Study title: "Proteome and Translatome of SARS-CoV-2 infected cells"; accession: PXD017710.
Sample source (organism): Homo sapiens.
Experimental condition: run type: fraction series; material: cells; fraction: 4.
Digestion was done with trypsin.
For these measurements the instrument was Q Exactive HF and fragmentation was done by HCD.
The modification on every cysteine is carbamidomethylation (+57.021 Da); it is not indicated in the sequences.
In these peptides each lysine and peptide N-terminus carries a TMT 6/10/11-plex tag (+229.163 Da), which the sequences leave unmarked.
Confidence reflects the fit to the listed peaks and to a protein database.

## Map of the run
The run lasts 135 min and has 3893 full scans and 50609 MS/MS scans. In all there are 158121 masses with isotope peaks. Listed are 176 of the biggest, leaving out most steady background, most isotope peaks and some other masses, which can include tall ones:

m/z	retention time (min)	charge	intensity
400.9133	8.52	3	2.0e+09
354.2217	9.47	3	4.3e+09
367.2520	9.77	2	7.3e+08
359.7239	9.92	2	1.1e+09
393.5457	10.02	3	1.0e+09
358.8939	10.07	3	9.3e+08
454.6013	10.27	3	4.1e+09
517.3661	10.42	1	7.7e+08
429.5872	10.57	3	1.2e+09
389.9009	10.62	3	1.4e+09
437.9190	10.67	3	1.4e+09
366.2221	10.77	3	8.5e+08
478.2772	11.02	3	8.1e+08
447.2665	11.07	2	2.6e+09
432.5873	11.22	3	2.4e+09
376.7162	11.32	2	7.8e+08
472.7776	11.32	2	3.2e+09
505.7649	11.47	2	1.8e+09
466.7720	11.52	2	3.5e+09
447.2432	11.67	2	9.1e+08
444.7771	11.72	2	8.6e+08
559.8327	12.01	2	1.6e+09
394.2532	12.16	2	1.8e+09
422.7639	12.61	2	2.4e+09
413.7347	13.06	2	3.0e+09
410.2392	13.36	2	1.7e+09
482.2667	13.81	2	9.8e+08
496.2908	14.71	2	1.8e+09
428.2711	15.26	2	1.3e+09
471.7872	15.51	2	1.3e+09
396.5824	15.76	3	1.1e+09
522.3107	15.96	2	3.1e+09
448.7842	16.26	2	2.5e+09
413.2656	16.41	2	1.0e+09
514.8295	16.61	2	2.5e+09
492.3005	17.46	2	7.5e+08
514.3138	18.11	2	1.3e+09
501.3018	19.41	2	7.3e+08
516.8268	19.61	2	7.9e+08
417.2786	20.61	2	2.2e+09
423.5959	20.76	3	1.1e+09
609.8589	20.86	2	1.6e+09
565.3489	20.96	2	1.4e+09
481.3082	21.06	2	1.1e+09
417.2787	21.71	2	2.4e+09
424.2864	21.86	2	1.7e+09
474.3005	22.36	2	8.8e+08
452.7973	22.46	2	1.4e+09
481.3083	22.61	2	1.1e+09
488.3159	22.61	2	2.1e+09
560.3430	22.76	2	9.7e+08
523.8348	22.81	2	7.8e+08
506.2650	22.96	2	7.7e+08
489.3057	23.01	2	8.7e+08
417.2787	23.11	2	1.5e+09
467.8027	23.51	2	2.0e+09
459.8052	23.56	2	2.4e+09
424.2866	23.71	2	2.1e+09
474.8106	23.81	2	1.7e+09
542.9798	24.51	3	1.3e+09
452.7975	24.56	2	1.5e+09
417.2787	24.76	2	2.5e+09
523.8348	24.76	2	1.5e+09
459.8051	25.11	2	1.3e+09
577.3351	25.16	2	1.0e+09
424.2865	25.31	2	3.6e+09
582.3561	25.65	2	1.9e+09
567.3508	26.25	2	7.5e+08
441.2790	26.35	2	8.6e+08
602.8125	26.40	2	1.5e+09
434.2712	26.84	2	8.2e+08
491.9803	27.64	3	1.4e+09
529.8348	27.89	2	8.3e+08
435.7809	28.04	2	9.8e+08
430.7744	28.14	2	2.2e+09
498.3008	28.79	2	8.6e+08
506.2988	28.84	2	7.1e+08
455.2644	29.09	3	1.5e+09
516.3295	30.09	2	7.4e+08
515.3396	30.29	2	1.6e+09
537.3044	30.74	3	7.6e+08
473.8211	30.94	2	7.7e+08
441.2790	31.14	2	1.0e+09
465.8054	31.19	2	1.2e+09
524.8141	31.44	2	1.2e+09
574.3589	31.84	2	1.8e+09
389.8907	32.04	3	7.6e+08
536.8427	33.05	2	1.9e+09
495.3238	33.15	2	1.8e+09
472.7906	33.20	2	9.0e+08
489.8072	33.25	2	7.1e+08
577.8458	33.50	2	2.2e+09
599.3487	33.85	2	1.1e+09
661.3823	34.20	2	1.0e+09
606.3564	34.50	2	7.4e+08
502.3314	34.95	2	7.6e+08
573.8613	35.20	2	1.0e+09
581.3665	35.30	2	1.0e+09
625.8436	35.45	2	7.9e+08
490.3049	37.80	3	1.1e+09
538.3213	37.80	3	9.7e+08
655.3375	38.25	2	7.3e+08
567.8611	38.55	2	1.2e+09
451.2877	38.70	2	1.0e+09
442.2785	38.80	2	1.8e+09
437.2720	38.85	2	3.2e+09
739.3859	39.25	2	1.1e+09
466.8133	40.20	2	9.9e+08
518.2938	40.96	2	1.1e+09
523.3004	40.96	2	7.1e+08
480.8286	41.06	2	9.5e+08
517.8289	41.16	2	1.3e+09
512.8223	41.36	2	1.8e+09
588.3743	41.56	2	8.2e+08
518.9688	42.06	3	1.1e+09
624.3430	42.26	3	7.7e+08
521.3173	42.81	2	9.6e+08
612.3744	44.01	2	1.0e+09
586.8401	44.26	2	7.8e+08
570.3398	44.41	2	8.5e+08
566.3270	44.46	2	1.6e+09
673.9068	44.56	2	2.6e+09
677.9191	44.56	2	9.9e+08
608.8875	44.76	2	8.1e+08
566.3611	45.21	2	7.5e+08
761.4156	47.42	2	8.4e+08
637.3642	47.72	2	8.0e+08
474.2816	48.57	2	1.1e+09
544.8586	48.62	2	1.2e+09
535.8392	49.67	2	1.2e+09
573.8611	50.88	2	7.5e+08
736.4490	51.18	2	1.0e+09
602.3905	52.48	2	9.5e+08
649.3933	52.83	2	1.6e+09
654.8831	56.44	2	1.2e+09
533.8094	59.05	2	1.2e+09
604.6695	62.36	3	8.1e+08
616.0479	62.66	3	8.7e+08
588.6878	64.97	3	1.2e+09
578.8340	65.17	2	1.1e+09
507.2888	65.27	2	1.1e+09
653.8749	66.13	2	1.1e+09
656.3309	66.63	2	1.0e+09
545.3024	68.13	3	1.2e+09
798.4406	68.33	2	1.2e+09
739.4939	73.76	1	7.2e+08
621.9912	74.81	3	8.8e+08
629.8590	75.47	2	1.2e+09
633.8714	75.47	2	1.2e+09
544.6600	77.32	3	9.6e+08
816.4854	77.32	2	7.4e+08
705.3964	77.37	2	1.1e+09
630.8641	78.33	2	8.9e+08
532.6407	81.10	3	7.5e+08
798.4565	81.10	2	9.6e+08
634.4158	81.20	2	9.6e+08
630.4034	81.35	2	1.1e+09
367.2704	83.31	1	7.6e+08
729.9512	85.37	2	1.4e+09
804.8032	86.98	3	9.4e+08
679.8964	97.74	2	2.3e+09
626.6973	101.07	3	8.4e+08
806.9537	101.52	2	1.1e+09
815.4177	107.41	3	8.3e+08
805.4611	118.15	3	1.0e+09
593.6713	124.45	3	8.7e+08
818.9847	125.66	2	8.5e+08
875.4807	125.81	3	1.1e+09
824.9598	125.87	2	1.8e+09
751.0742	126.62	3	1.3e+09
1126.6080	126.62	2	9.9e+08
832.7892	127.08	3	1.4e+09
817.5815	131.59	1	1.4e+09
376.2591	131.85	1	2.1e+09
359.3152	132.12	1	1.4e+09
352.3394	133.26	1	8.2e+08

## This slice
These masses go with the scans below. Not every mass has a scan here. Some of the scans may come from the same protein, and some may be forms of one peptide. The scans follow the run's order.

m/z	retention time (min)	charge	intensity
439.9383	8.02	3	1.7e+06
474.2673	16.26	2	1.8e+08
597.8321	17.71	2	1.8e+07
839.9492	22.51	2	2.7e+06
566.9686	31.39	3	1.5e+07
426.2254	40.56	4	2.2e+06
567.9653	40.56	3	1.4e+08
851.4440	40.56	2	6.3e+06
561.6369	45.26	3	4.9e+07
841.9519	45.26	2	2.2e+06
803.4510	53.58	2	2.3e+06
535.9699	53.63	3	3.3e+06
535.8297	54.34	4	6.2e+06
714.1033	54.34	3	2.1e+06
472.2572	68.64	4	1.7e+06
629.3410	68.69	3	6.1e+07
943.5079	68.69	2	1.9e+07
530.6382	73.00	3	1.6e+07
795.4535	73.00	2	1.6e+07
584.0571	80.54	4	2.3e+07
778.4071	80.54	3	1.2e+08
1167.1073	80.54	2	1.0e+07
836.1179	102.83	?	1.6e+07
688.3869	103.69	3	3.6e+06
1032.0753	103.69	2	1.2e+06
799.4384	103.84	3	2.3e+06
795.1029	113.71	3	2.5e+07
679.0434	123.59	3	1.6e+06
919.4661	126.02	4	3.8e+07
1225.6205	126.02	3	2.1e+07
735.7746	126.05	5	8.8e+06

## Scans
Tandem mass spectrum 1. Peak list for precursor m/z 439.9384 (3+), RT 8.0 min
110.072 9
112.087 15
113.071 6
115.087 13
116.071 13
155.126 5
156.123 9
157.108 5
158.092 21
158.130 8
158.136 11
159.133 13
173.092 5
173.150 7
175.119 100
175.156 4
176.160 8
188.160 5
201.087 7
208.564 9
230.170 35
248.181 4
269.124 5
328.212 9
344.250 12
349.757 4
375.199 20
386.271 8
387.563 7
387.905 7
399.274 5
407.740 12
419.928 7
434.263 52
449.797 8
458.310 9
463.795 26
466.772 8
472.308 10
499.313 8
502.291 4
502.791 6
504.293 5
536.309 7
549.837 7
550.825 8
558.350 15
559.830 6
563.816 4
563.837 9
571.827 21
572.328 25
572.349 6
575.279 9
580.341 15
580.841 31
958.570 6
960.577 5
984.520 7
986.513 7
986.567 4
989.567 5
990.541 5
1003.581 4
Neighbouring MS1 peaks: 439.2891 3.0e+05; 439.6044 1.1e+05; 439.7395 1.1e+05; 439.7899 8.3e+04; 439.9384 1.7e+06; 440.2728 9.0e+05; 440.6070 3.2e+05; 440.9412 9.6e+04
Top hit: RKAEAER - 90%
Source protein: Src substrate cortactin (CTTN, Q14247) (or a close relative)
Labelled peaks: 175.12 -> y1, 434.26 -> parent-NH3 3+, 230.17 -> whole tag, 463.80 -> b4-NH3 2+, 158.09 -> y1-NH3, 375.20 -> y3, 112.09 -> R-NH3 immonium, 472.31 -> b4 2+, 563.84 -> b6-NH3 2+, 575.28 -> y5, 499.31 -> b5-NH3 2+, 466.77 -> y6 2+, 386.27 -> b1, 572.35 -> b6 2+, 157.11 -> y1-H2O, 399.27 -> b3-NH3 2+

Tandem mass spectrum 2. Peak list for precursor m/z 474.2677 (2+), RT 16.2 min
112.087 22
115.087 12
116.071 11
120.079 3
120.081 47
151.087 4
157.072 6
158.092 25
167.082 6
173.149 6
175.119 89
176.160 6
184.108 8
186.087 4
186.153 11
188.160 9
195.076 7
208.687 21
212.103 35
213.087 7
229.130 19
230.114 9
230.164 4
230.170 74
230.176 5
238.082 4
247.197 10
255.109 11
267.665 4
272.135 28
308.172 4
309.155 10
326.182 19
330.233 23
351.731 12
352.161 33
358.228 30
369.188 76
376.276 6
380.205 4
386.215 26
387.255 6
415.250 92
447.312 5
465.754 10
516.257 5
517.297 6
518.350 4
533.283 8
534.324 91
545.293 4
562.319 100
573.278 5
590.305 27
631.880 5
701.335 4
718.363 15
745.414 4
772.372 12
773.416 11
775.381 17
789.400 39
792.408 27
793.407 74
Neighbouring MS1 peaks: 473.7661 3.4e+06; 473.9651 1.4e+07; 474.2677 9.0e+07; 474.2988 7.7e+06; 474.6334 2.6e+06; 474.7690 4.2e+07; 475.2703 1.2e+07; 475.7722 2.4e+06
Top hit: no peptide assigned

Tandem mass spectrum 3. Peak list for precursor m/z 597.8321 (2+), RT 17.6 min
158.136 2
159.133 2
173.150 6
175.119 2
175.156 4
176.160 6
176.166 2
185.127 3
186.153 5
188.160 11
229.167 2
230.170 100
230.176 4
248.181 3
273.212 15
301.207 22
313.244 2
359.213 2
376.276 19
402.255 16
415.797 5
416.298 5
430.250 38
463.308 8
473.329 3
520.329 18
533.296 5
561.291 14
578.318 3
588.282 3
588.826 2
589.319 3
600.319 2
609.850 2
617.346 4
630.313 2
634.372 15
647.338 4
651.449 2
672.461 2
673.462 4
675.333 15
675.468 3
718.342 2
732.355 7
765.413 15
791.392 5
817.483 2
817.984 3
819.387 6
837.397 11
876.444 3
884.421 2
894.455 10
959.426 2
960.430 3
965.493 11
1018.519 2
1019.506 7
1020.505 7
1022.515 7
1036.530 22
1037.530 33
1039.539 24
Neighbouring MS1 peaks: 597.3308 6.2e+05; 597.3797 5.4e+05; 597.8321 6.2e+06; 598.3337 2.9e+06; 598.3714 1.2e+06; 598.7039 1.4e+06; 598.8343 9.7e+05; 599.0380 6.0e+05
Top hit: AEMNGSK - 99%
Source protein: Epithelial cell adhesion molecule (EPCAM, P16422)
Labelled peaks: 230.17 -> whole tag, 430.25 -> b2, 301.21 -> b1, 376.28 -> y1, 520.33 -> y3, 402.26 -> a2, 675.33 -> b4, 273.21 -> a1, 765.41 -> y5, 634.37 -> y4, 561.29 -> b3, 894.46 -> y6, 463.31 -> y2, 732.36 -> b5, 819.39 -> b6, 791.39 -> a6, 533.30 -> a3, 617.35 -> y4-NH3, 647.34 -> a4, 876.44 -> y6-H2O, 589.32 -> parent-NH3 2+, 588.83 -> parent-H2O 2+

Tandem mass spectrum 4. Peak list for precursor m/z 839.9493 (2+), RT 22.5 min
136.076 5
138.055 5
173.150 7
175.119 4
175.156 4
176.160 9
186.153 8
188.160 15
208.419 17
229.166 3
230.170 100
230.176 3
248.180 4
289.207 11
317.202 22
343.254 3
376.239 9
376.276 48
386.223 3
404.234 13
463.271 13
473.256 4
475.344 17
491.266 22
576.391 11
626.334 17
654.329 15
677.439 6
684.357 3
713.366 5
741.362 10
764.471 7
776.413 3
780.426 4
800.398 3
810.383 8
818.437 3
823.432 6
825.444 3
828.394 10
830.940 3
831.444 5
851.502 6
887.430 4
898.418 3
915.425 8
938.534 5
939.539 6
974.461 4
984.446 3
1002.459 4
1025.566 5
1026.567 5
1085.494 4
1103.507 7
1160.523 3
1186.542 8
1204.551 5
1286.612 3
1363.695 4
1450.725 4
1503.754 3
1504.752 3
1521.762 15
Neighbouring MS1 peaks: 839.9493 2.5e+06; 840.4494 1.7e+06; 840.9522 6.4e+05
Top hit: SSSYSSSSTTVK - 99%
Source protein: Proteinase-activated receptor 2 (F2RL1, P55085)
Labelled peaks: 230.17 -> whole tag, 376.28 -> y1, 491.27 -> b3, 317.20 -> b1, 475.34 -> y2, 626.33 -> a4, 654.33 -> b4, 463.27 -> a3, 404.23 -> b2, 289.21 -> a1, 576.39 -> y3, 741.36 -> b5, 828.39 -> b6, 376.24 -> a2, 1186.54 -> b10-H2O, 810.38 -> b6-H2O, 915.43 -> b7, 764.47 -> y5, 1103.51 -> b9, 677.44 -> y4, 851.50 -> y6, 136.08 -> Y immonium, 938.53 -> y7, 831.44 -> parent-H2O 2+ 13C, 1204.55 -> b10, 1026.57 -> y8 13C, 713.37 -> a5, 1025.57 -> y8, 473.26 -> b3-H2O, 1085.49 -> b9-H2O, 974.46 -> a8, 887.43 -> a7, 1002.46 -> b8, 830.94 -> parent-H2O 2+, 984.45 -> b8-H2O, 800.40 -> a6, 386.22 -> b2-H2O

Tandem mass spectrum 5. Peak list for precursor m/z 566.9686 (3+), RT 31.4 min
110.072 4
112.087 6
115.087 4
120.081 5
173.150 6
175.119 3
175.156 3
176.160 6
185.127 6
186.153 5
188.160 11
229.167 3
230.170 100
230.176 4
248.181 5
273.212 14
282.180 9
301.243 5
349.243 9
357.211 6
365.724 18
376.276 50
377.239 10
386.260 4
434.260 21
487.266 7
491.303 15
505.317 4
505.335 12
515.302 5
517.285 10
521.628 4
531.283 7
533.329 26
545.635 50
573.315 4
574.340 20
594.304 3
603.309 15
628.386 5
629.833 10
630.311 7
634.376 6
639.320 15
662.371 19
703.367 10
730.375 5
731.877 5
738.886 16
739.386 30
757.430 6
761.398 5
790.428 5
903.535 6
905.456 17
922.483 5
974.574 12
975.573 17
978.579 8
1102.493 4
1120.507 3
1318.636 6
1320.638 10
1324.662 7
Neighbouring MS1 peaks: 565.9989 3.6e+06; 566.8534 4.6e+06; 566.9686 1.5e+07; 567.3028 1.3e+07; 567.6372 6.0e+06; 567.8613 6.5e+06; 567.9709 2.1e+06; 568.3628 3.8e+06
Top hit: FGVEQDRM(+15.99)DK - 99%
Source protein: Src substrate cortactin (CTTN, Q14247)
Labelled peaks: 230.17 -> whole tag, 545.64 -> parent-CH4SO 3+, 376.28 -> y1, 533.33 -> b3, 434.26 -> b2, 574.34 -> y3-CH4SO, 662.37 -> b4, 905.46 -> b6, 491.30 -> y2, 505.34 -> a3, 377.24 -> b1, 349.24 -> a1, 531.28 -> b7 2+, 112.09 -> R-NH3 immonium, 634.38 -> a4, 120.08 -> F immonium, 790.43 -> b5

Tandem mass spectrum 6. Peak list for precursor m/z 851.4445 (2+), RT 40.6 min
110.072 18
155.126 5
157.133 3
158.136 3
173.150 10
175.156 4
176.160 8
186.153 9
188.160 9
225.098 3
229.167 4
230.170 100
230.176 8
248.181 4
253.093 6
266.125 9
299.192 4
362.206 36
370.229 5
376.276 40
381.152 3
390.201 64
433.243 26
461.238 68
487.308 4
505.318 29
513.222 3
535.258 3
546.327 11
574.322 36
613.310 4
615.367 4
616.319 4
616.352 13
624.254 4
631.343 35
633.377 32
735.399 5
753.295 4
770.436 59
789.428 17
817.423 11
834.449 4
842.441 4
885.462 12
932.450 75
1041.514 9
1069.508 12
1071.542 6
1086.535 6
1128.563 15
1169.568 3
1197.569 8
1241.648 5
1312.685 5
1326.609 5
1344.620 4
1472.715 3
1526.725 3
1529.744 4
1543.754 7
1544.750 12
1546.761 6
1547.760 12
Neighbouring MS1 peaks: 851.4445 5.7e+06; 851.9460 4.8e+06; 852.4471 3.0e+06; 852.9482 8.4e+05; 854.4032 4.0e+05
Top hit: CALGWDHQEK - 99%
Source protein: Src substrate cortactin (CTTN, Q14247)
Labelled peaks: 230.17 -> whole tag, 932.45 -> b6, 461.24 -> b2, 390.20 -> b1, 770.44 -> y4, 376.28 -> y1, 362.21 -> a1, 574.32 -> b3, 631.34 -> b4, 633.38 -> y3, 505.32 -> y2, 433.24 -> a2, 110.07 -> H immonium, 789.43 -> a5, 1128.56 -> y7, 616.35 -> y3-NH3, 885.46 -> y5, 1069.51 -> b7, 546.33 -> a3, 817.42 -> b5, 266.13 -> internal HQ, 1041.51 -> a7, 1197.57 -> b8, 1071.54 -> y6, 253.09 -> internal DH, 1326.61 -> b9, 1241.65 -> y8, 1312.69 -> y9, 487.31 -> y2-H2O, 615.37 -> y3-H2O, 842.44 -> parent-H2O 2+, 381.15 -> internal DHQ, 1169.57 -> a8, 225.10 -> internal DH-CO, 535.26 -> b7 2+

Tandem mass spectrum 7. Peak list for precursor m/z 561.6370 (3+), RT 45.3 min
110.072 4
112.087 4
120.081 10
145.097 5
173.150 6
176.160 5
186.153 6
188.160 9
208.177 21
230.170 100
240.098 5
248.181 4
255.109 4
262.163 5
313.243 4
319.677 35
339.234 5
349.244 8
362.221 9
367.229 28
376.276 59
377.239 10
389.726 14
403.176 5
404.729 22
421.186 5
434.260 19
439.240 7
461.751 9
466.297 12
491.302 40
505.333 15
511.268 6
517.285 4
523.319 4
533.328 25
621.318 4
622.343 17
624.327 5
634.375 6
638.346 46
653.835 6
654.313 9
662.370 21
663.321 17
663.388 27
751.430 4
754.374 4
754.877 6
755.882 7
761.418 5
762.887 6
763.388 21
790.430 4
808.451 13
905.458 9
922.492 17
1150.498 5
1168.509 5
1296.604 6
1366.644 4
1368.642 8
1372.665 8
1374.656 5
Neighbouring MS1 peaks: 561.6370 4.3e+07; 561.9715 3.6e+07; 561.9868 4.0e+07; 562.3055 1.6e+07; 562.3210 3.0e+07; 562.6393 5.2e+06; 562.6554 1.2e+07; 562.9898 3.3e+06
Against scan 5, the neutral mass is about 15.99 Da lighter. The peaks in common include scan 5's b1, b2, b3, b4, b5, b6, y1 and y2.
Top hit: FGVEQDRMDK - 99%
Source protein: Src substrate cortactin (CTTN, Q14247)
Labelled peaks: 230.17 -> whole tag, 376.28 -> y1, 491.30 -> y2, 533.33 -> b3, 662.37 -> b4, 434.26 -> b2, 622.34 -> y3, 505.33 -> a3, 389.73 -> y4 2+, 120.08 -> F immonium, 377.24 -> b1, 905.46 -> b6, 654.31 -> b9 2+, 349.24 -> a1, 634.38 -> a4, 653.84 -> y9 2+, 511.27 -> y6 2+, 403.18 -> internal DRM, 761.42 -> y4-NH3, 790.43 -> b5, 112.09 -> R-NH3 immonium
Another precursor seems to contribute: HVGDLGNVTADK [z=3] - 466.30 -> b2, 523.32 -> b3, 638.35 -> b4, 663.39 -> y4, 751.43 -> b5, 808.45 -> b6, 922.49 -> b7

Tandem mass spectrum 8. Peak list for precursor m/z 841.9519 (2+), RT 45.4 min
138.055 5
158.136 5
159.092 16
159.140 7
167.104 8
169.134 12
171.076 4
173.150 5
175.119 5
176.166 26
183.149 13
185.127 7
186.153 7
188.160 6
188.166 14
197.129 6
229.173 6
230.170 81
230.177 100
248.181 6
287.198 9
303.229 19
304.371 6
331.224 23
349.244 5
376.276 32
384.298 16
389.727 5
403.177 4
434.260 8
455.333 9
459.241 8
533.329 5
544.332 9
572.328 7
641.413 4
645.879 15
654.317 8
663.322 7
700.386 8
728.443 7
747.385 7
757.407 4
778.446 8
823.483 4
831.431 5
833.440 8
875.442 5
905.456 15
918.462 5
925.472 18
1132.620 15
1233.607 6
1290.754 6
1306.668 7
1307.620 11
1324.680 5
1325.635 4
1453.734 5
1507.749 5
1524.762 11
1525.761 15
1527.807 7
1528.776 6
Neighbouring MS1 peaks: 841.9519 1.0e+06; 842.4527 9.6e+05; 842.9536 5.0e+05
Same neutral mass as scan 7, in a different charge state and at about the same time. The peaks in common include scan 7's b2, b3, b6, b9 2+ and y1.
Top hit: FGVEQDRMDK - 90%
Source protein: Src substrate cortactin (CTTN, Q14247)
Labelled peaks: 230.17 -> whole tag, 376.28 -> y1, 905.46 -> b6, 1307.62 -> b9, 833.44 -> parent-NH3 2+, 778.45 -> y4, 654.32 -> b9 2+, 434.26 -> b2, 1306.67 -> y9, 533.33 -> b3, 349.24 -> a1

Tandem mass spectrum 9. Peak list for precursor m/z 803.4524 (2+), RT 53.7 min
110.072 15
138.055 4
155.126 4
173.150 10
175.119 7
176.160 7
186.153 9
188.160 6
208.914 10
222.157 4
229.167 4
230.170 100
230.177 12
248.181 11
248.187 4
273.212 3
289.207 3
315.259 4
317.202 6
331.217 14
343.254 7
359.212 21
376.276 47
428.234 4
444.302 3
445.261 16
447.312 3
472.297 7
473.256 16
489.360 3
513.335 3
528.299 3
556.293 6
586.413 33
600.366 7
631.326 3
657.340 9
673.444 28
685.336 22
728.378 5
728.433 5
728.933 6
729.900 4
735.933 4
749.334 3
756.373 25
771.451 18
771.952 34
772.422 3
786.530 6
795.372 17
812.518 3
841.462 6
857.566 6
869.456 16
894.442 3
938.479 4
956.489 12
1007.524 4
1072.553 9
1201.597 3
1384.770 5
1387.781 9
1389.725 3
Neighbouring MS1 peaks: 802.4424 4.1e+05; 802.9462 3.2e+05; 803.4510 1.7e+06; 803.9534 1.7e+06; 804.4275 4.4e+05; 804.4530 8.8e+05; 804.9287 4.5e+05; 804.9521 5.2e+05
Top hit: ENM(+15.99)EAISPLK - 99%
Source protein: Actin-like protein 6A (ACTL6A, O96019)
Labelled peaks: 230.17 -> whole tag, 376.28 -> y1, 586.41 -> y3, 673.44 -> y4, 756.37 -> b5-CH4SO, 685.34 -> b4-CH4SO, 359.21 -> b1, 771.45 -> parent-CH4SO 2+, 869.46 -> b6-CH4SO, 473.26 -> b2, 445.26 -> a2, 331.22 -> a1, 956.49 -> b7-CH4SO, 556.29 -> b3-CH4SO, 857.57 -> y6, 786.53 -> y5, 749.33 -> b4, 489.36 -> y2

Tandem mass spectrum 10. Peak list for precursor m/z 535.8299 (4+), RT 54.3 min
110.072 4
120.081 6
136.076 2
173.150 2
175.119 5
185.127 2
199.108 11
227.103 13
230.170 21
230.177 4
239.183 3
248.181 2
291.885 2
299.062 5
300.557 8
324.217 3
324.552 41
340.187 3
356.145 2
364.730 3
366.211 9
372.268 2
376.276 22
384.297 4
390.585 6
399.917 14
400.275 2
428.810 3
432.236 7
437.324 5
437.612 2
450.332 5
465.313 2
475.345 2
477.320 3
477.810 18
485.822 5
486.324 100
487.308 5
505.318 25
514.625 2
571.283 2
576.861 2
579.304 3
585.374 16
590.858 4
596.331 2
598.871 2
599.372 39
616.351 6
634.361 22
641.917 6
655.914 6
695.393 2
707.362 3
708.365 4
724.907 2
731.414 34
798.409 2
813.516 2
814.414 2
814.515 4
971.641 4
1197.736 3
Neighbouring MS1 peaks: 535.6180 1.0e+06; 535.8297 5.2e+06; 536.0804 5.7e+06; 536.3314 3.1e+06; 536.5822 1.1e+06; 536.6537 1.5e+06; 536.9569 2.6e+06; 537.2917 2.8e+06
Top hit: RKLDPEIVPEEK - 99%
Source protein: mRNA cap guanine-N(7) methyltransferase (RNMT, O43148)
Labelled peaks: 486.32 -> b4 2+, 324.55 -> b4 3+, 599.37 -> b6 2+, 731.41 -> y4, 505.32 -> y2, 634.36 -> y3, 376.28 -> y1, 230.17 -> whole tag, 477.81 -> b4-NH3 2+, 399.92 -> b6 3+, 227.10 -> internal PE, 199.11 -> internal PE-CO, 366.21 -> y4 2+, 655.91 -> b7 2+, 616.35 -> y3-H2O, 487.31 -> y2-H2O, 590.86 -> b6-NH3 2+, 971.64 -> b4, 1197.74 -> b6, 340.19 -> internal PEI, 428.81 -> b3 2+, 477.32 -> b4-H2O 2+, 372.27 -> b2 2+, 437.61 -> b7 3+, 356.15 -> internal PEE

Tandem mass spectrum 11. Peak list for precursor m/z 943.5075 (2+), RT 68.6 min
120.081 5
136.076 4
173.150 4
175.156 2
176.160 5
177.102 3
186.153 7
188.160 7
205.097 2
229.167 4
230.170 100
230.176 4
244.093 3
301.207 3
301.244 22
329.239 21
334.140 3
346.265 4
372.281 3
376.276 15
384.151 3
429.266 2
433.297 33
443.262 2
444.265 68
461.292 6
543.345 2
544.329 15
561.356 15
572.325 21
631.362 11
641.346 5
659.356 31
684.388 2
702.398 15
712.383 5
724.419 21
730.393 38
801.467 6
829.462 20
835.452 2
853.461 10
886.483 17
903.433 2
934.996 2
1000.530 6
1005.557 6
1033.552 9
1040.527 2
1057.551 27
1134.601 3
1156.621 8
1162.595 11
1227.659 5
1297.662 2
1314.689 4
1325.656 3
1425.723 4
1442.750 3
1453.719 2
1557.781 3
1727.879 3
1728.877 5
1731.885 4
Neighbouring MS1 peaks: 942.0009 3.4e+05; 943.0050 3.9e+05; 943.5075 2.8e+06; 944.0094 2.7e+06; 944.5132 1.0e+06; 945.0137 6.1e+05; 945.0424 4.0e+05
Top hit: VDQSAVGFEYQGK - 99%
Source protein: Src substrate cortactin (CTTN, Q14247)
Labelled peaks: 230.17 -> whole tag, 444.27 -> b2, 730.39 -> b5, 433.30 -> y2, 659.36 -> b4, 1057.55 -> y7, 301.24 -> a1, 329.24 -> b1, 724.42 -> y4, 572.33 -> b3, 829.46 -> b6, 886.48 -> b7, 544.33 -> a3, 702.40 -> a5, 376.28 -> y1, 561.36 -> y3, 1162.60 -> b9, 631.36 -> a4, 853.46 -> y5, 1033.55 -> b8, 1156.62 -> y8, 1005.56 -> a8, 801.47 -> a6, 1000.53 -> y6, 120.08 -> F immonium, 712.38 -> b5-H2O, 641.35 -> b4-H2O, 1227.66 -> y9, 1314.69 -> y10, 136.08 -> Y immonium, 1425.72 -> y11-NH3, 1325.66 -> b10, 1134.60 -> a9, 1557.78 -> y12, 244.09 -> internal DQ, 334.14 -> internal GFE, 177.10 -> internal GF-CO, 1442.75 -> y11, 1453.72 -> b11, 1297.66 -> y10-NH3, 1040.53 -> y7-NH3, 935.00 -> parent-NH3 2+, 835.45 -> y5-H2O, 205.10 -> internal GF, 543.35 -> y3-H2O

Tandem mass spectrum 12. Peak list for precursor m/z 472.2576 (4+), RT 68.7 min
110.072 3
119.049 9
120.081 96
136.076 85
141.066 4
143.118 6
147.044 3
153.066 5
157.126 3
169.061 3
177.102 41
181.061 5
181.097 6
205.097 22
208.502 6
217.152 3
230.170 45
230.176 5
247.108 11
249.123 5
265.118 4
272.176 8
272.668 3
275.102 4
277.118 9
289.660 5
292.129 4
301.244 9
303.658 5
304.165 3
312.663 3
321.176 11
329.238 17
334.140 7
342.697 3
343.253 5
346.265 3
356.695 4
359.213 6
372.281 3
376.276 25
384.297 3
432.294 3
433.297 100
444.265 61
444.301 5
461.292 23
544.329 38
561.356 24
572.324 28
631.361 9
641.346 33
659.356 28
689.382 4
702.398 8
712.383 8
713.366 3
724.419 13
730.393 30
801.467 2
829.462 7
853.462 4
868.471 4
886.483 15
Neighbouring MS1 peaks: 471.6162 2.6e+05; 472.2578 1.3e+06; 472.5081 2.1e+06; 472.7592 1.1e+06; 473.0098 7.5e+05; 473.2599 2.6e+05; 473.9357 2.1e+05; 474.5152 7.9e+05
Same neutral mass as scan 11, at another charge and at about the same time. The peaks in common include that scan's b5, b6, b7, y1, y2, y3, y4 and y5.
Top hit: VDQSAVGFEYQGK - 99%
Source protein: Src substrate cortactin (CTTN, Q14247)
Labelled peaks: 433.30 -> y2, 120.08 -> F immonium, 136.08 -> Y immonium, 444.27 -> b2, 230.17 -> whole tag, 177.10 -> internal GF-CO, 544.33 -> a3, 641.35 -> b4-H2O, 730.39 -> b5, 572.32 -> b3, 659.36 -> b4, 376.28 -> y1, 561.36 -> y3, 205.10 -> internal GF, 329.24 -> b1, 886.48 -> b7, 724.42 -> y4, 631.36 -> a4, 277.12 -> internal FE, 301.24 -> a1, 712.38 -> b5-H2O, 702.40 -> a5, 334.14 -> internal GFE, 829.46 -> b6, 249.12 -> internal FE-CO, 292.13 -> internal YQ, 868.47 -> b7-H2O, 853.46 -> y5, 217.15 -> y2 2+, 304.17 -> internal VGF, 713.37 -> b5-NH3, 272.67 -> y3-NH3 2+, 801.47 -> a6

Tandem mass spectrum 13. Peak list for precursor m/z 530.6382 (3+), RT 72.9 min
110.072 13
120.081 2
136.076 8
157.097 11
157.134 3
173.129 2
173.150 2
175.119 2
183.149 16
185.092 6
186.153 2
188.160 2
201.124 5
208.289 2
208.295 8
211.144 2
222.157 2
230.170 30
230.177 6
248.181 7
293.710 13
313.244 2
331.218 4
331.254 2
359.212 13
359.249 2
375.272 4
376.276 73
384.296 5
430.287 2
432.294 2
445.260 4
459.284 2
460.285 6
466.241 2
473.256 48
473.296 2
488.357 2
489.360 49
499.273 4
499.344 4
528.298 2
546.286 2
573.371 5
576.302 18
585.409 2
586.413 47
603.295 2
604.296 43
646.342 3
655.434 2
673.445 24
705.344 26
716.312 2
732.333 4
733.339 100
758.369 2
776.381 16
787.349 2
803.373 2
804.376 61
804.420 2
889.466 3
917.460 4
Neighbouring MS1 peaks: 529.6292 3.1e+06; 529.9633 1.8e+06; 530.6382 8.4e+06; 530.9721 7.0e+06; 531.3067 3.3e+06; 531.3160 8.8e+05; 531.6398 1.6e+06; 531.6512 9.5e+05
Relative to scan 9, this peptide measures about 16.00 Da lighter. The peaks in common include that scan's b1, b2, y1, y2, y3 and y4. Moved by the same mass: scan 9's b4 to 733.34.
Top hit: ENMEAISPLK - 99%
Source protein: Actin-like protein 6A (ACTL6A, O96019)
Labelled peaks: 733.34 -> b4, 376.28 -> y1, 804.38 -> b5, 489.36 -> y2, 473.26 -> b2, 586.41 -> y3, 604.30 -> b3, 230.17 -> whole tag, 705.34 -> a4, 673.45 -> y4, 576.30 -> a3, 183.15 -> internal PL-CO, 776.38 -> a5, 359.21 -> b1, 293.71 -> y3 2+, 157.10 -> internal SP-CO, 185.09 -> internal SP, 201.12 -> internal IS, 917.46 -> b6, 445.26 -> a2, 331.22 -> a1, 889.47 -> a6, 211.14 -> internal PL, 716.31 -> b4-NH3, 787.35 -> b5-NH3, 359.25 -> y1-NH3, 655.43 -> y4-H2O, 173.13 -> internal IS-CO

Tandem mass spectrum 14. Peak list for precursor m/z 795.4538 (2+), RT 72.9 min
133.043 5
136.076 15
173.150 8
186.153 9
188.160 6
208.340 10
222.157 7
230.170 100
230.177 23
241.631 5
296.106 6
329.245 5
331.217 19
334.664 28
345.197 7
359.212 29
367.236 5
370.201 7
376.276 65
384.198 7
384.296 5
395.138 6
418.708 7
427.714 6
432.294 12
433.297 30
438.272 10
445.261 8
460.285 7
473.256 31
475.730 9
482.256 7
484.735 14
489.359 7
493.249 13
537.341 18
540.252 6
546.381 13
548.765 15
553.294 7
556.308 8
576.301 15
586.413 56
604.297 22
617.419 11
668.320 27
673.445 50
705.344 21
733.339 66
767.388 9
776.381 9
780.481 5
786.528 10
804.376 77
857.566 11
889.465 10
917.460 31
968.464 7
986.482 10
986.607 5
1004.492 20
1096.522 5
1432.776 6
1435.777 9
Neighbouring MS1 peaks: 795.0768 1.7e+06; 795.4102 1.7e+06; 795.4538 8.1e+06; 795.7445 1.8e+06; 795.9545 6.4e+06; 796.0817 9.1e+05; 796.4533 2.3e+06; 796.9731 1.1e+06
The same neutral mass as scan 13, at another charge and at about the same time. Recurring here: that scan's b3, b4, b5, b6, y1, y2, y3 and y4.
Top hit: ENMEAISPLK - 99%
Source protein: Actin-like protein 6A (ACTL6A, O96019)
Labelled peaks: 230.17 -> whole tag, 804.38 -> b5, 733.34 -> b4, 376.28 -> y1, 586.41 -> y3, 673.45 -> y4, 917.46 -> b6, 473.26 -> b2, 359.21 -> b1, 604.30 -> b3, 705.34 -> a4, 1004.49 -> b7, 331.22 -> a1, 576.30 -> a3, 857.57 -> y6, 986.48 -> b7-H2O, 889.47 -> a6, 786.53 -> y5, 776.38 -> a5, 445.26 -> a2, 489.36 -> y2, 986.61 -> y7

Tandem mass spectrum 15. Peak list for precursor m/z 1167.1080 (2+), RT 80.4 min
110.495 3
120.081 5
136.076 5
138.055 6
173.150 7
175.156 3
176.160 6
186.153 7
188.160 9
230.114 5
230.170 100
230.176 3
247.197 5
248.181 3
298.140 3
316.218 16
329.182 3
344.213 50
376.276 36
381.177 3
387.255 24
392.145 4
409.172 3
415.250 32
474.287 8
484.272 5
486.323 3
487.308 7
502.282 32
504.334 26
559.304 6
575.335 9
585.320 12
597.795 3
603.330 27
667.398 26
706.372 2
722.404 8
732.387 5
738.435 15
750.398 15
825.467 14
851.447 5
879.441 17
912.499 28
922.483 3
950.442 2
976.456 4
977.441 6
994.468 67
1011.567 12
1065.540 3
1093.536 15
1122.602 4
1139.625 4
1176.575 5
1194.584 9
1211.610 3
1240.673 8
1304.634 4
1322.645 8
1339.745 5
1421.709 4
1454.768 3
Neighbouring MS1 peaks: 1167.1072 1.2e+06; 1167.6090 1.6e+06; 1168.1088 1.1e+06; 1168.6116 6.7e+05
Top hit: NASTFEDVTQVSSAYQK - 99%
Source protein: Src substrate cortactin (CTTN, Q14247)
Labelled peaks: 230.17 -> whole tag, 994.47 -> b7, 344.21 -> b1, 376.28 -> y1, 502.28 -> b3, 415.25 -> b2, 912.50 -> y6, 603.33 -> b4, 504.33 -> y2, 667.40 -> y3, 387.26 -> a2, 879.44 -> b6, 316.22 -> a1, 1093.54 -> b8, 750.40 -> b5, 738.44 -> y4, 825.47 -> y5, 1011.57 -> y7, 585.32 -> b4-H2O, 575.34 -> a4, 1194.58 -> b9, 474.29 -> a3, 1240.67 -> y9, 1322.65 -> b10, 722.40 -> a5, 487.31 -> y2-NH3, 977.44 -> b7-NH3, 851.45 -> a6, 120.08 -> F immonium, 484.27 -> b3-H2O, 1176.58 -> b9-H2O, 1339.75 -> y10, 136.08 -> Y immonium, 732.39 -> b5-H2O, 230.11 -> internal TQ, 1139.63 -> y8, 976.46 -> b7-H2O, 1304.63 -> b10-H2O, 1421.71 -> b11, 392.15 -> internal FED, 1122.60 -> y8-NH3, 1065.54 -> a8, 486.32 -> y2-H2O, 1454.77 -> y11, 409.17 -> internal SSAY, 329.18 -> internal VTQ

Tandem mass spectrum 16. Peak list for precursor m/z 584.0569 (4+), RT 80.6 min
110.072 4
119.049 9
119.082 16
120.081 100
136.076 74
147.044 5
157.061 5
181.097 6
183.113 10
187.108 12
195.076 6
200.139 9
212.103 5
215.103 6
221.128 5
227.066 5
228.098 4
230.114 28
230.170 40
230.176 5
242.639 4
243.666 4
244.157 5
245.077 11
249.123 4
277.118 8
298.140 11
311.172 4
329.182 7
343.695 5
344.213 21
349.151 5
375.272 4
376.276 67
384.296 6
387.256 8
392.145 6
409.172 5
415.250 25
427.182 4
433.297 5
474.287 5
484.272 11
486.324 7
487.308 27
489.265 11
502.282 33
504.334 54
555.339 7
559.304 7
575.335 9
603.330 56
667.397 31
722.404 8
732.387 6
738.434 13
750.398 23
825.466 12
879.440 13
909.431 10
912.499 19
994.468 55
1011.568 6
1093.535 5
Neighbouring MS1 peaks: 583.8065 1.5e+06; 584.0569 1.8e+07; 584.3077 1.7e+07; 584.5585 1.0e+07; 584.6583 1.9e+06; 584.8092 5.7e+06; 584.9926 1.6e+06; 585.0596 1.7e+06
The same neutral mass as scan 15, in a different charge state and at about the same time. Recurring here: scan 15's b8, y1, y2, y3, y4, y5, y6 and y7.
Top hit: NASTFEDVTQVSSAYQK - 99%
Source protein: Src substrate cortactin (CTTN, Q14247)
Labelled peaks: 120.08 -> F immonium, 136.08 -> Y immonium, 376.28 -> y1, 603.33 -> b4, 994.47 -> b7, 504.33 -> y2, 230.17 -> whole tag, 502.28 -> b3, 667.40 -> y3, 230.11 -> internal TQ, 487.31 -> y2-NH3, 415.25 -> b2, 750.40 -> b5, 344.21 -> b1, 912.50 -> y6, 879.44 -> b6, 738.43 -> y4, 187.11 -> internal VS, 825.47 -> y5, 484.27 -> b3-H2O, 245.08 -> internal ED, 575.34 -> a4, 387.26 -> a2, 722.40 -> a5, 277.12 -> internal FE, 329.18 -> internal VTQ, 486.32 -> y2-H2O, 392.15 -> internal FED, 215.10 -> internal DV, 1011.57 -> y7, 732.39 -> b5-H2O, 1093.54 -> b8, 212.10 -> internal TQ-H2O, 474.29 -> a3, 227.07 -> internal ED-H2O, 244.16 -> y2-NH3 2+, 409.17 -> internal SSAY, 221.13 -> internal TF-CO, 249.12 -> internal TF, 311.17 -> internal VTQ-H2O

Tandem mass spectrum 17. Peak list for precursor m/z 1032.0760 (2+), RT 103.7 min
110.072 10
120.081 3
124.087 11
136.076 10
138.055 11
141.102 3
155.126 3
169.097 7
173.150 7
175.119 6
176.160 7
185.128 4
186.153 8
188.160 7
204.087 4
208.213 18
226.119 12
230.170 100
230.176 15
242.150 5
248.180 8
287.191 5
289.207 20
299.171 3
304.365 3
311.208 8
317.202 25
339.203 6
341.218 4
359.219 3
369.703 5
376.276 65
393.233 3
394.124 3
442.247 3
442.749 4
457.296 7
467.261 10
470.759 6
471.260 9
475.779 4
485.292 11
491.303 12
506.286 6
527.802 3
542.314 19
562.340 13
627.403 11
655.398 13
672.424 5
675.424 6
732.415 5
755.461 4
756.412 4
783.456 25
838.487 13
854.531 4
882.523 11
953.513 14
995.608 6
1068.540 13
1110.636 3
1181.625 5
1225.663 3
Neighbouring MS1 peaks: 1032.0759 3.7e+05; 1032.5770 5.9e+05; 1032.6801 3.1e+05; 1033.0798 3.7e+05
Top hit: SPAGLQVLN(+0.98)DYLADK - 99%
Source protein: Elongation factor 1-beta (EEF1B2, P24534)
Labelled peaks: 230.17 -> whole tag, 376.28 -> y1, 317.20 -> b1, 783.46 -> b6, 289.21 -> a1, 542.31 -> b4, 953.51 -> y6, 655.40 -> b5, 838.49 -> y5, 562.34 -> y3, 1068.54 -> y7, 491.30 -> y2, 226.12 -> internal PAG, 882.52 -> b7, 627.40 -> a5, 485.29 -> b3, 136.08 -> Y immonium, 467.26 -> internal PAGLQ, 457.30 -> a3, 169.10 -> internal PA, 339.20 -> internal PAGL, 995.61 -> b8, 675.42 -> y4, 1181.63 -> y8, 242.15 -> internal LQ, 341.22 -> internal LQV, 854.53 -> a7, 755.46 -> a6, 185.13 -> internal LA, 1225.66 -> b10, 141.10 -> internal PA-CO, 1110.64 -> b9, 394.12 -> internal N(+0.98)DY, 299.17 -> internal GLQ

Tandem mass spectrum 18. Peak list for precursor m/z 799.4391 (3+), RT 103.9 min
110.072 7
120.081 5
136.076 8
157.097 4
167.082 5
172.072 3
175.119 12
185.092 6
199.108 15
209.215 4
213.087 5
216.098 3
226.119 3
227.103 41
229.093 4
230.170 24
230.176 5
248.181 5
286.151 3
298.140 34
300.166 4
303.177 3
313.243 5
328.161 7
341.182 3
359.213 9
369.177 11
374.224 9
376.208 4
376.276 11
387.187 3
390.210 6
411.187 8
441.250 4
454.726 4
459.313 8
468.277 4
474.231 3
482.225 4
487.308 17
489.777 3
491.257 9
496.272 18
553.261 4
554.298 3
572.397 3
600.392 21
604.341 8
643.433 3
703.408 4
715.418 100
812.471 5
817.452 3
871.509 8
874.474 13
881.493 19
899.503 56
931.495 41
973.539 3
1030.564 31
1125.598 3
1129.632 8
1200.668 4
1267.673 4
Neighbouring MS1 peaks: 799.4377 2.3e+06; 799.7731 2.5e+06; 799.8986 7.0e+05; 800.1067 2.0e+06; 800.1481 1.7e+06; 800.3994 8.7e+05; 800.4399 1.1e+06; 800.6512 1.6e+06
Top hit: GSILDPSPEAAVVGGNVLTSQR - 99%
Source protein: 5-oxoprolinase (OPLAH, O14841)
Labelled peaks: 715.42 -> b5, 899.50 -> b7, 227.10 -> internal PE, 931.50 -> y9, 298.14 -> internal PEA, 1030.56 -> y10, 230.17 -> whole tag, 600.39 -> b4, 881.49 -> b7-H2O, 487.31 -> b3, 199.11 -> internal PE-CO, 874.47 -> y8, 175.12 -> y1, 369.18 -> internal PEAA, 491.26 -> y4, 374.22 -> b2, 1129.63 -> y11, 871.51 -> a7, 411.19 -> internal PSPE, 604.34 -> y5, 459.31 -> a3, 328.16 -> internal VGGN, 185.09 -> internal PS, 390.21 -> y3, 812.47 -> b6, 213.09 -> internal DP, 167.08 -> internal PS-H2O, 1200.67 -> y12, 229.09 -> internal GGN, 157.10 -> internal VG, 553.26 -> internal PSPEAA, 482.23 -> internal PSPEA, 1267.67 -> b11, 703.41 -> y6, 817.45 -> y7, 216.10 -> internal SQ, 1125.60 -> b9, 172.07 -> internal GN, 474.23 -> y4-NH3, 286.15 -> y2-NH3, 303.18 -> y2, 572.40 -> a4

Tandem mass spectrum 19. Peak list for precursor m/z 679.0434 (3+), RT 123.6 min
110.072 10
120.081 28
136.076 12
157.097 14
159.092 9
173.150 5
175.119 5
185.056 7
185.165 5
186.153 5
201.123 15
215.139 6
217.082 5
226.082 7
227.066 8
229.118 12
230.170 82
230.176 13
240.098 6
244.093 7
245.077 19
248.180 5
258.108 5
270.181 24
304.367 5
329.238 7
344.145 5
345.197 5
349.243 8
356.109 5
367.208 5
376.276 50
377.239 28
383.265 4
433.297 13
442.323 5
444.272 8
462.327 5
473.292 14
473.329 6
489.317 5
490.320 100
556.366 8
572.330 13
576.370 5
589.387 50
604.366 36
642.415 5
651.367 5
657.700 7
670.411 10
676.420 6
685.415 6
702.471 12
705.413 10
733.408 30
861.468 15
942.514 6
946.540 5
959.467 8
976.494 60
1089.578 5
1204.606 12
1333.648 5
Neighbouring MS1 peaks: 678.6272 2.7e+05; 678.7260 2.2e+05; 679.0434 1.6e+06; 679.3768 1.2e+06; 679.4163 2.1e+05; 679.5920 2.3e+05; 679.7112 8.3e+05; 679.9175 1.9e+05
Top hit: FLNEQDLDELVNK - 99%
Source protein: Zinc fingers and homeoboxes protein 1 (ZHX1, Q9UKY1)
Labelled peaks: 490.32 -> b2, 230.17 -> whole tag, 976.49 -> b6, 589.39 -> y3, 376.28 -> y1, 604.37 -> b3, 733.41 -> b4, 377.24 -> b1, 120.08 -> F immonium, 245.08 -> internal DE, 201.12 -> internal DL-CO, 861.47 -> b5, 473.29 -> y2-NH3, 1204.61 -> b8, 229.12 -> internal DL, 702.47 -> y4, 705.41 -> a4, 959.47 -> b6-NH3, 349.24 -> a1, 227.07 -> internal DE-H2O, 226.08 -> internal NE-H2O, 244.09 -> internal NE, 240.10 -> internal EQ-H2O, 217.08 -> internal DE-CO, 1333.65 -> b9, 1089.58 -> b7, 462.33 -> a2, 344.15 -> internal DLD, 576.37 -> a3, 946.54 -> y6, 258.11 -> internal EQ

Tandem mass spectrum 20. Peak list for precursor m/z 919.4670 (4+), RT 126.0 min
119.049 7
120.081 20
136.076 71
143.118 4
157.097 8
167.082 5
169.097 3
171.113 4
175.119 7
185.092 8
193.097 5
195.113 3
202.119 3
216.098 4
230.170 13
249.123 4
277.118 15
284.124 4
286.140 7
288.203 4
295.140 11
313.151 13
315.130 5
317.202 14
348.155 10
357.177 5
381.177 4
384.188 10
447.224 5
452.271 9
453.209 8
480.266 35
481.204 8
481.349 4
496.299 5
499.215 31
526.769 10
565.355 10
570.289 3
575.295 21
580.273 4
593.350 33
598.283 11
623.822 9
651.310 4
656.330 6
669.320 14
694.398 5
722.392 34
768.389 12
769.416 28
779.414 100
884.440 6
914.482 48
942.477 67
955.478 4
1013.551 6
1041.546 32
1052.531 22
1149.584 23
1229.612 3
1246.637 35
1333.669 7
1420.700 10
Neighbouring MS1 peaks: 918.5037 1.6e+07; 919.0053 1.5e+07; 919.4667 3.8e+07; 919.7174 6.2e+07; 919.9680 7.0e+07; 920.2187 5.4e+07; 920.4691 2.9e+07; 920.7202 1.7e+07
Top hit: SYIEGYVPSQADVAVFEAVSSPPPADLCHALR - 99%
Source protein: Elongation factor 1-beta (EEF1B2, P24534)
Labelled peaks: 779.41 -> b5, 136.08 -> Y immonium, 942.48 -> b6, 914.48 -> a6, 480.27 -> b2, 1246.64 -> y11, 722.39 -> b4, 593.35 -> b3, 1041.55 -> b7, 499.22 -> internal PSQAD, 769.42 -> y6, 1149.58 -> y10, 1052.53 -> y9, 575.30 -> y10 2+, 120.08 -> F immonium, 277.12 -> internal FE, 317.20 -> b1, 313.15 -> internal PSQ, 230.17 -> whole tag, 295.14 -> internal PSQ-H2O, 598.28 -> internal PSQADV, 1420.70 -> y13, 565.36 -> a3, 526.77 -> y9 2+, 348.16 -> internal FEA, 384.19 -> internal PSQA, 623.82 -> y11 2+, 452.27 -> a2, 185.09 -> internal PS, 157.10 -> internal PS-CO, 175.12 -> y1, 286.14 -> internal ADV, 1333.67 -> y12, 884.44 -> y7, 1013.55 -> a7, 656.33 -> y5, 694.40 -> a4, 496.30 -> y4, 447.22 -> internal YVPS, 357.18 -> internal ADVA, 167.08 -> internal PS-H2O, 315.13 -> internal QAD, 955.48 -> y8, 288.20 -> y2, 216.10 -> internal SQ, 381.18 -> internal PPAD, 284.12 -> internal PAD, 143.12 -> internal VA-CO, 249.12 -> internal FE-CO, 171.11 -> internal VA, 169.10 -> internal PA, 195.11 -> internal PP, 1229.61 -> y11-NH3

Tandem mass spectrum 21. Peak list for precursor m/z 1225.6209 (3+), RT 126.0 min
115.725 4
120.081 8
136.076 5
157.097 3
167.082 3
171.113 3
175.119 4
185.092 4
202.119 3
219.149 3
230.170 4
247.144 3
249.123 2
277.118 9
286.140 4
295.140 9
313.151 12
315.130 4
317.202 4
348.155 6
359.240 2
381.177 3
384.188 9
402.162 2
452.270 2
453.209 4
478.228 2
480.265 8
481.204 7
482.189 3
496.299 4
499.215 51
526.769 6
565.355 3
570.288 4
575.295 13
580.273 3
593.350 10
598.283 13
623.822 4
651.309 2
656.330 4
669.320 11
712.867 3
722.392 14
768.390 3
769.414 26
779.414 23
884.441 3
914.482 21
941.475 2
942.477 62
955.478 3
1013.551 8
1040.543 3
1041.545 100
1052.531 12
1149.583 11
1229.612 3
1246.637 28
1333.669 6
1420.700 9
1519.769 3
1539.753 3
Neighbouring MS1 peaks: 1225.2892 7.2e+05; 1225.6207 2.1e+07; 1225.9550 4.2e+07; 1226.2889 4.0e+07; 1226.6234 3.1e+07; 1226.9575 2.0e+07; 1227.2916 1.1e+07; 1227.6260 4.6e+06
Same neutral mass as scan 20, in a different charge state and at about the same time. Recurring here: scan 20's y9, y9 2+, y10, y10 2+, y11, y11 2+, y12 and y13.
Top hit: SYIEGYVPSQADVAVFEAVSSPPPADLCHALR - 99%
Source protein: Elongation factor 1-beta (EEF1B2, P24534)
Labelled peaks: 1041.55 -> b7, 942.48 -> b6, 499.22 -> internal PSQAD, 1246.64 -> y11, 769.41 -> y6, 779.41 -> b5, 914.48 -> a6, 722.39 -> b4, 575.30 -> y10 2+, 598.28 -> internal PSQADV, 313.15 -> internal PSQ, 1052.53 -> y9, 1149.58 -> y10, 593.35 -> b3, 384.19 -> internal PSQA, 1420.70 -> y13, 295.14 -> internal PSQ-H2O, 277.12 -> internal FE, 480.27 -> b2, 120.08 -> F immonium, 1013.55 -> a7, 1333.67 -> y12, 348.16 -> internal FEA, 526.77 -> y9 2+, 136.08 -> Y immonium, 315.13 -> internal QAD, 175.12 -> y1, 286.14 -> internal ADV, 496.30 -> y4, 317.20 -> b1, 230.17 -> whole tag, 623.82 -> y11 2+, 185.09 -> internal PS, 656.33 -> y5, 1229.61 -> y11-NH3, 884.44 -> y7, 381.18 -> internal PPAD, 247.14 -> internal VF, 157.10 -> internal PS-CO, 565.36 -> a3, 955.48 -> y8, 219.15 -> internal VF-CO, 171.11 -> internal VA, 1519.77 -> y14, 1539.75 -> b12, 167.08 -> internal PS-H2O, 249.12 -> internal FE-CO, 452.27 -> a2, 402.16 -> internal SQAD, 359.24 -> y3, 478.23 -> internal PPPAD

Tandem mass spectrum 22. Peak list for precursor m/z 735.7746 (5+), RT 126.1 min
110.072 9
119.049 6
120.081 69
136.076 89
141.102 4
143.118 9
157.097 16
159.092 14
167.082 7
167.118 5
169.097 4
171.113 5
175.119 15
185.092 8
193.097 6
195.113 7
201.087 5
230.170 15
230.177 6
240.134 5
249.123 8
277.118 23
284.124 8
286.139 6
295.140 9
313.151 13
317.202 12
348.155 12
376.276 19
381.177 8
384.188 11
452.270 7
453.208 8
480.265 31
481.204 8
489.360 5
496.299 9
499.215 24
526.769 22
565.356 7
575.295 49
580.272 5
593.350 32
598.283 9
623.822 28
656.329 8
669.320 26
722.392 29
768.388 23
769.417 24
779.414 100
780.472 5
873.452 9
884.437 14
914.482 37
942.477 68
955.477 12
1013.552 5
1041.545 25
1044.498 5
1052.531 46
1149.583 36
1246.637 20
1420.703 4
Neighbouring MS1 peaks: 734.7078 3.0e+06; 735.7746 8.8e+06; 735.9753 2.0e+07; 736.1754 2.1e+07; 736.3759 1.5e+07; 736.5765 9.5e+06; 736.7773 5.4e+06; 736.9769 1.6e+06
Same neutral mass as scan 20, in a different charge state and at about the same time. Shared peaks include scan 20's y8, y9, y9 2+, y10, y10 2+, y11, y11 2+ and y13.
Top hit: SYIEGYVPSQADVAVFEAVSSPPPADLCHALR - 99%
Source protein: Elongation factor 1-beta (EEF1B2, P24534)
Labelled peaks: 779.41 -> b5, 136.08 -> Y immonium, 120.08 -> F immonium, 942.48 -> b6, 575.30 -> y10 2+, 1052.53 -> y9, 914.48 -> a6, 1149.58 -> y10, 593.35 -> b3, 480.27 -> b2, 722.39 -> b4, 623.82 -> y11 2+, 1041.55 -> b7, 499.22 -> internal PSQAD, 769.42 -> y6, 277.12 -> internal FE, 526.77 -> y9 2+, 1246.64 -> y11, 157.10 -> internal PS-CO, 230.17 -> whole tag, 175.12 -> y1, 884.44 -> y7, 313.15 -> internal PSQ, 955.48 -> y8, 317.20 -> b1, 348.16 -> internal FEA, 384.19 -> internal PSQA, 598.28 -> internal PSQADV, 143.12 -> internal VA-CO, 110.07 -> H immonium, 295.14 -> internal PSQ-H2O, 496.30 -> y4, 185.09 -> internal PS, 381.18 -> internal PPAD, 249.12 -> internal FE-CO, 284.12 -> internal PAD, 656.33 -> y5, 452.27 -> a2, 167.08 -> internal PS-H2O, 565.36 -> a3, 195.11 -> internal PP, 286.14 -> internal ADV, 201.09 -> internal EA, 1013.55 -> a7, 167.12 -> internal PP-CO, 171.11 -> internal VA, 169.10 -> internal PA, 141.10 -> internal PA-CO, 1420.70 -> y13

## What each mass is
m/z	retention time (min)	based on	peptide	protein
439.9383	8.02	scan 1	RKAEAER	CTTN (or a close relative)
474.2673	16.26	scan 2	unknown	-
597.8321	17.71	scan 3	AEMNGSK	EPCAM
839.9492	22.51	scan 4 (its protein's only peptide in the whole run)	SSSYSSSSTTVK	F2RL1 (rests on one peptide)
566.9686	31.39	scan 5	FGVEQDRM(+15.99)DK	CTTN
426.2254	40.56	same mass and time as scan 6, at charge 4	CALGWDHQEK	CTTN
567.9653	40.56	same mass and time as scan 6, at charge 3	CALGWDHQEK	CTTN
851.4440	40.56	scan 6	CALGWDHQEK	CTTN
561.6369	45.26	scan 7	FGVEQDRMDK	CTTN
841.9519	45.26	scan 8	FGVEQDRMDK	CTTN
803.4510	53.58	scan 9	ENM(+15.99)EAISPLK	ACTL6A
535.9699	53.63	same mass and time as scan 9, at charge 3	ENM(+15.99)EAISPLK	ACTL6A
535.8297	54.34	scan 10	RKLDPEIVPEEK	RNMT
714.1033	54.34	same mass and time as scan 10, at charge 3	RKLDPEIVPEEK	RNMT
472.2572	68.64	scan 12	VDQSAVGFEYQGK	CTTN
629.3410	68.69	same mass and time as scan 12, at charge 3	VDQSAVGFEYQGK	CTTN
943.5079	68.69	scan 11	VDQSAVGFEYQGK	CTTN
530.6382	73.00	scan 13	ENMEAISPLK	ACTL6A
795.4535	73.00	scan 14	ENMEAISPLK	ACTL6A
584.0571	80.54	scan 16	NASTFEDVTQVSSAYQK	CTTN
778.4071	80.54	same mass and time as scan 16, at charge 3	NASTFEDVTQVSSAYQK	CTTN
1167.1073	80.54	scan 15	NASTFEDVTQVSSAYQK	CTTN
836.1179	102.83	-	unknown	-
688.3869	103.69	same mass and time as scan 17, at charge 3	SPAGLQVLN(+0.98)DYLADK	EEF1B2
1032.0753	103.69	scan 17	SPAGLQVLN(+0.98)DYLADK	EEF1B2
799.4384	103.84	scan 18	GSILDPSPEAAVVGGNVLTSQR	OPLAH
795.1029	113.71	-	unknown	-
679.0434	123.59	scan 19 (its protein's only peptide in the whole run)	FLNEQDLDELVNK	ZHX1 (rests on one peptide)
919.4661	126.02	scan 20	SYIEGYVPSQADVAVFEAVSSPPPADLCHALR	EEF1B2
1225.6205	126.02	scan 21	SYIEGYVPSQADVAVFEAVSSPPPADLCHALR	EEF1B2
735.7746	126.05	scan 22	SYIEGYVPSQADVAVFEAVSSPPPADLCHALR	EEF1B2

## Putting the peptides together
- Scans 1, 5, 6, 7, 8, 11, 12, 15 and 16: 5 peptides of Src substrate cortactin (CTTN, Q14247). These scans cover residues 88-97, 132-144, 246-255, 320-336 and 367-373 of its 550 residues. 1 of the peptides could also come from a close relative.
- Scans 17, 20, 21 and 22: 2 peptides of Elongation factor 1-beta (EEF1B2, P24534). These scans cover residues 8-54 of its 225 residues.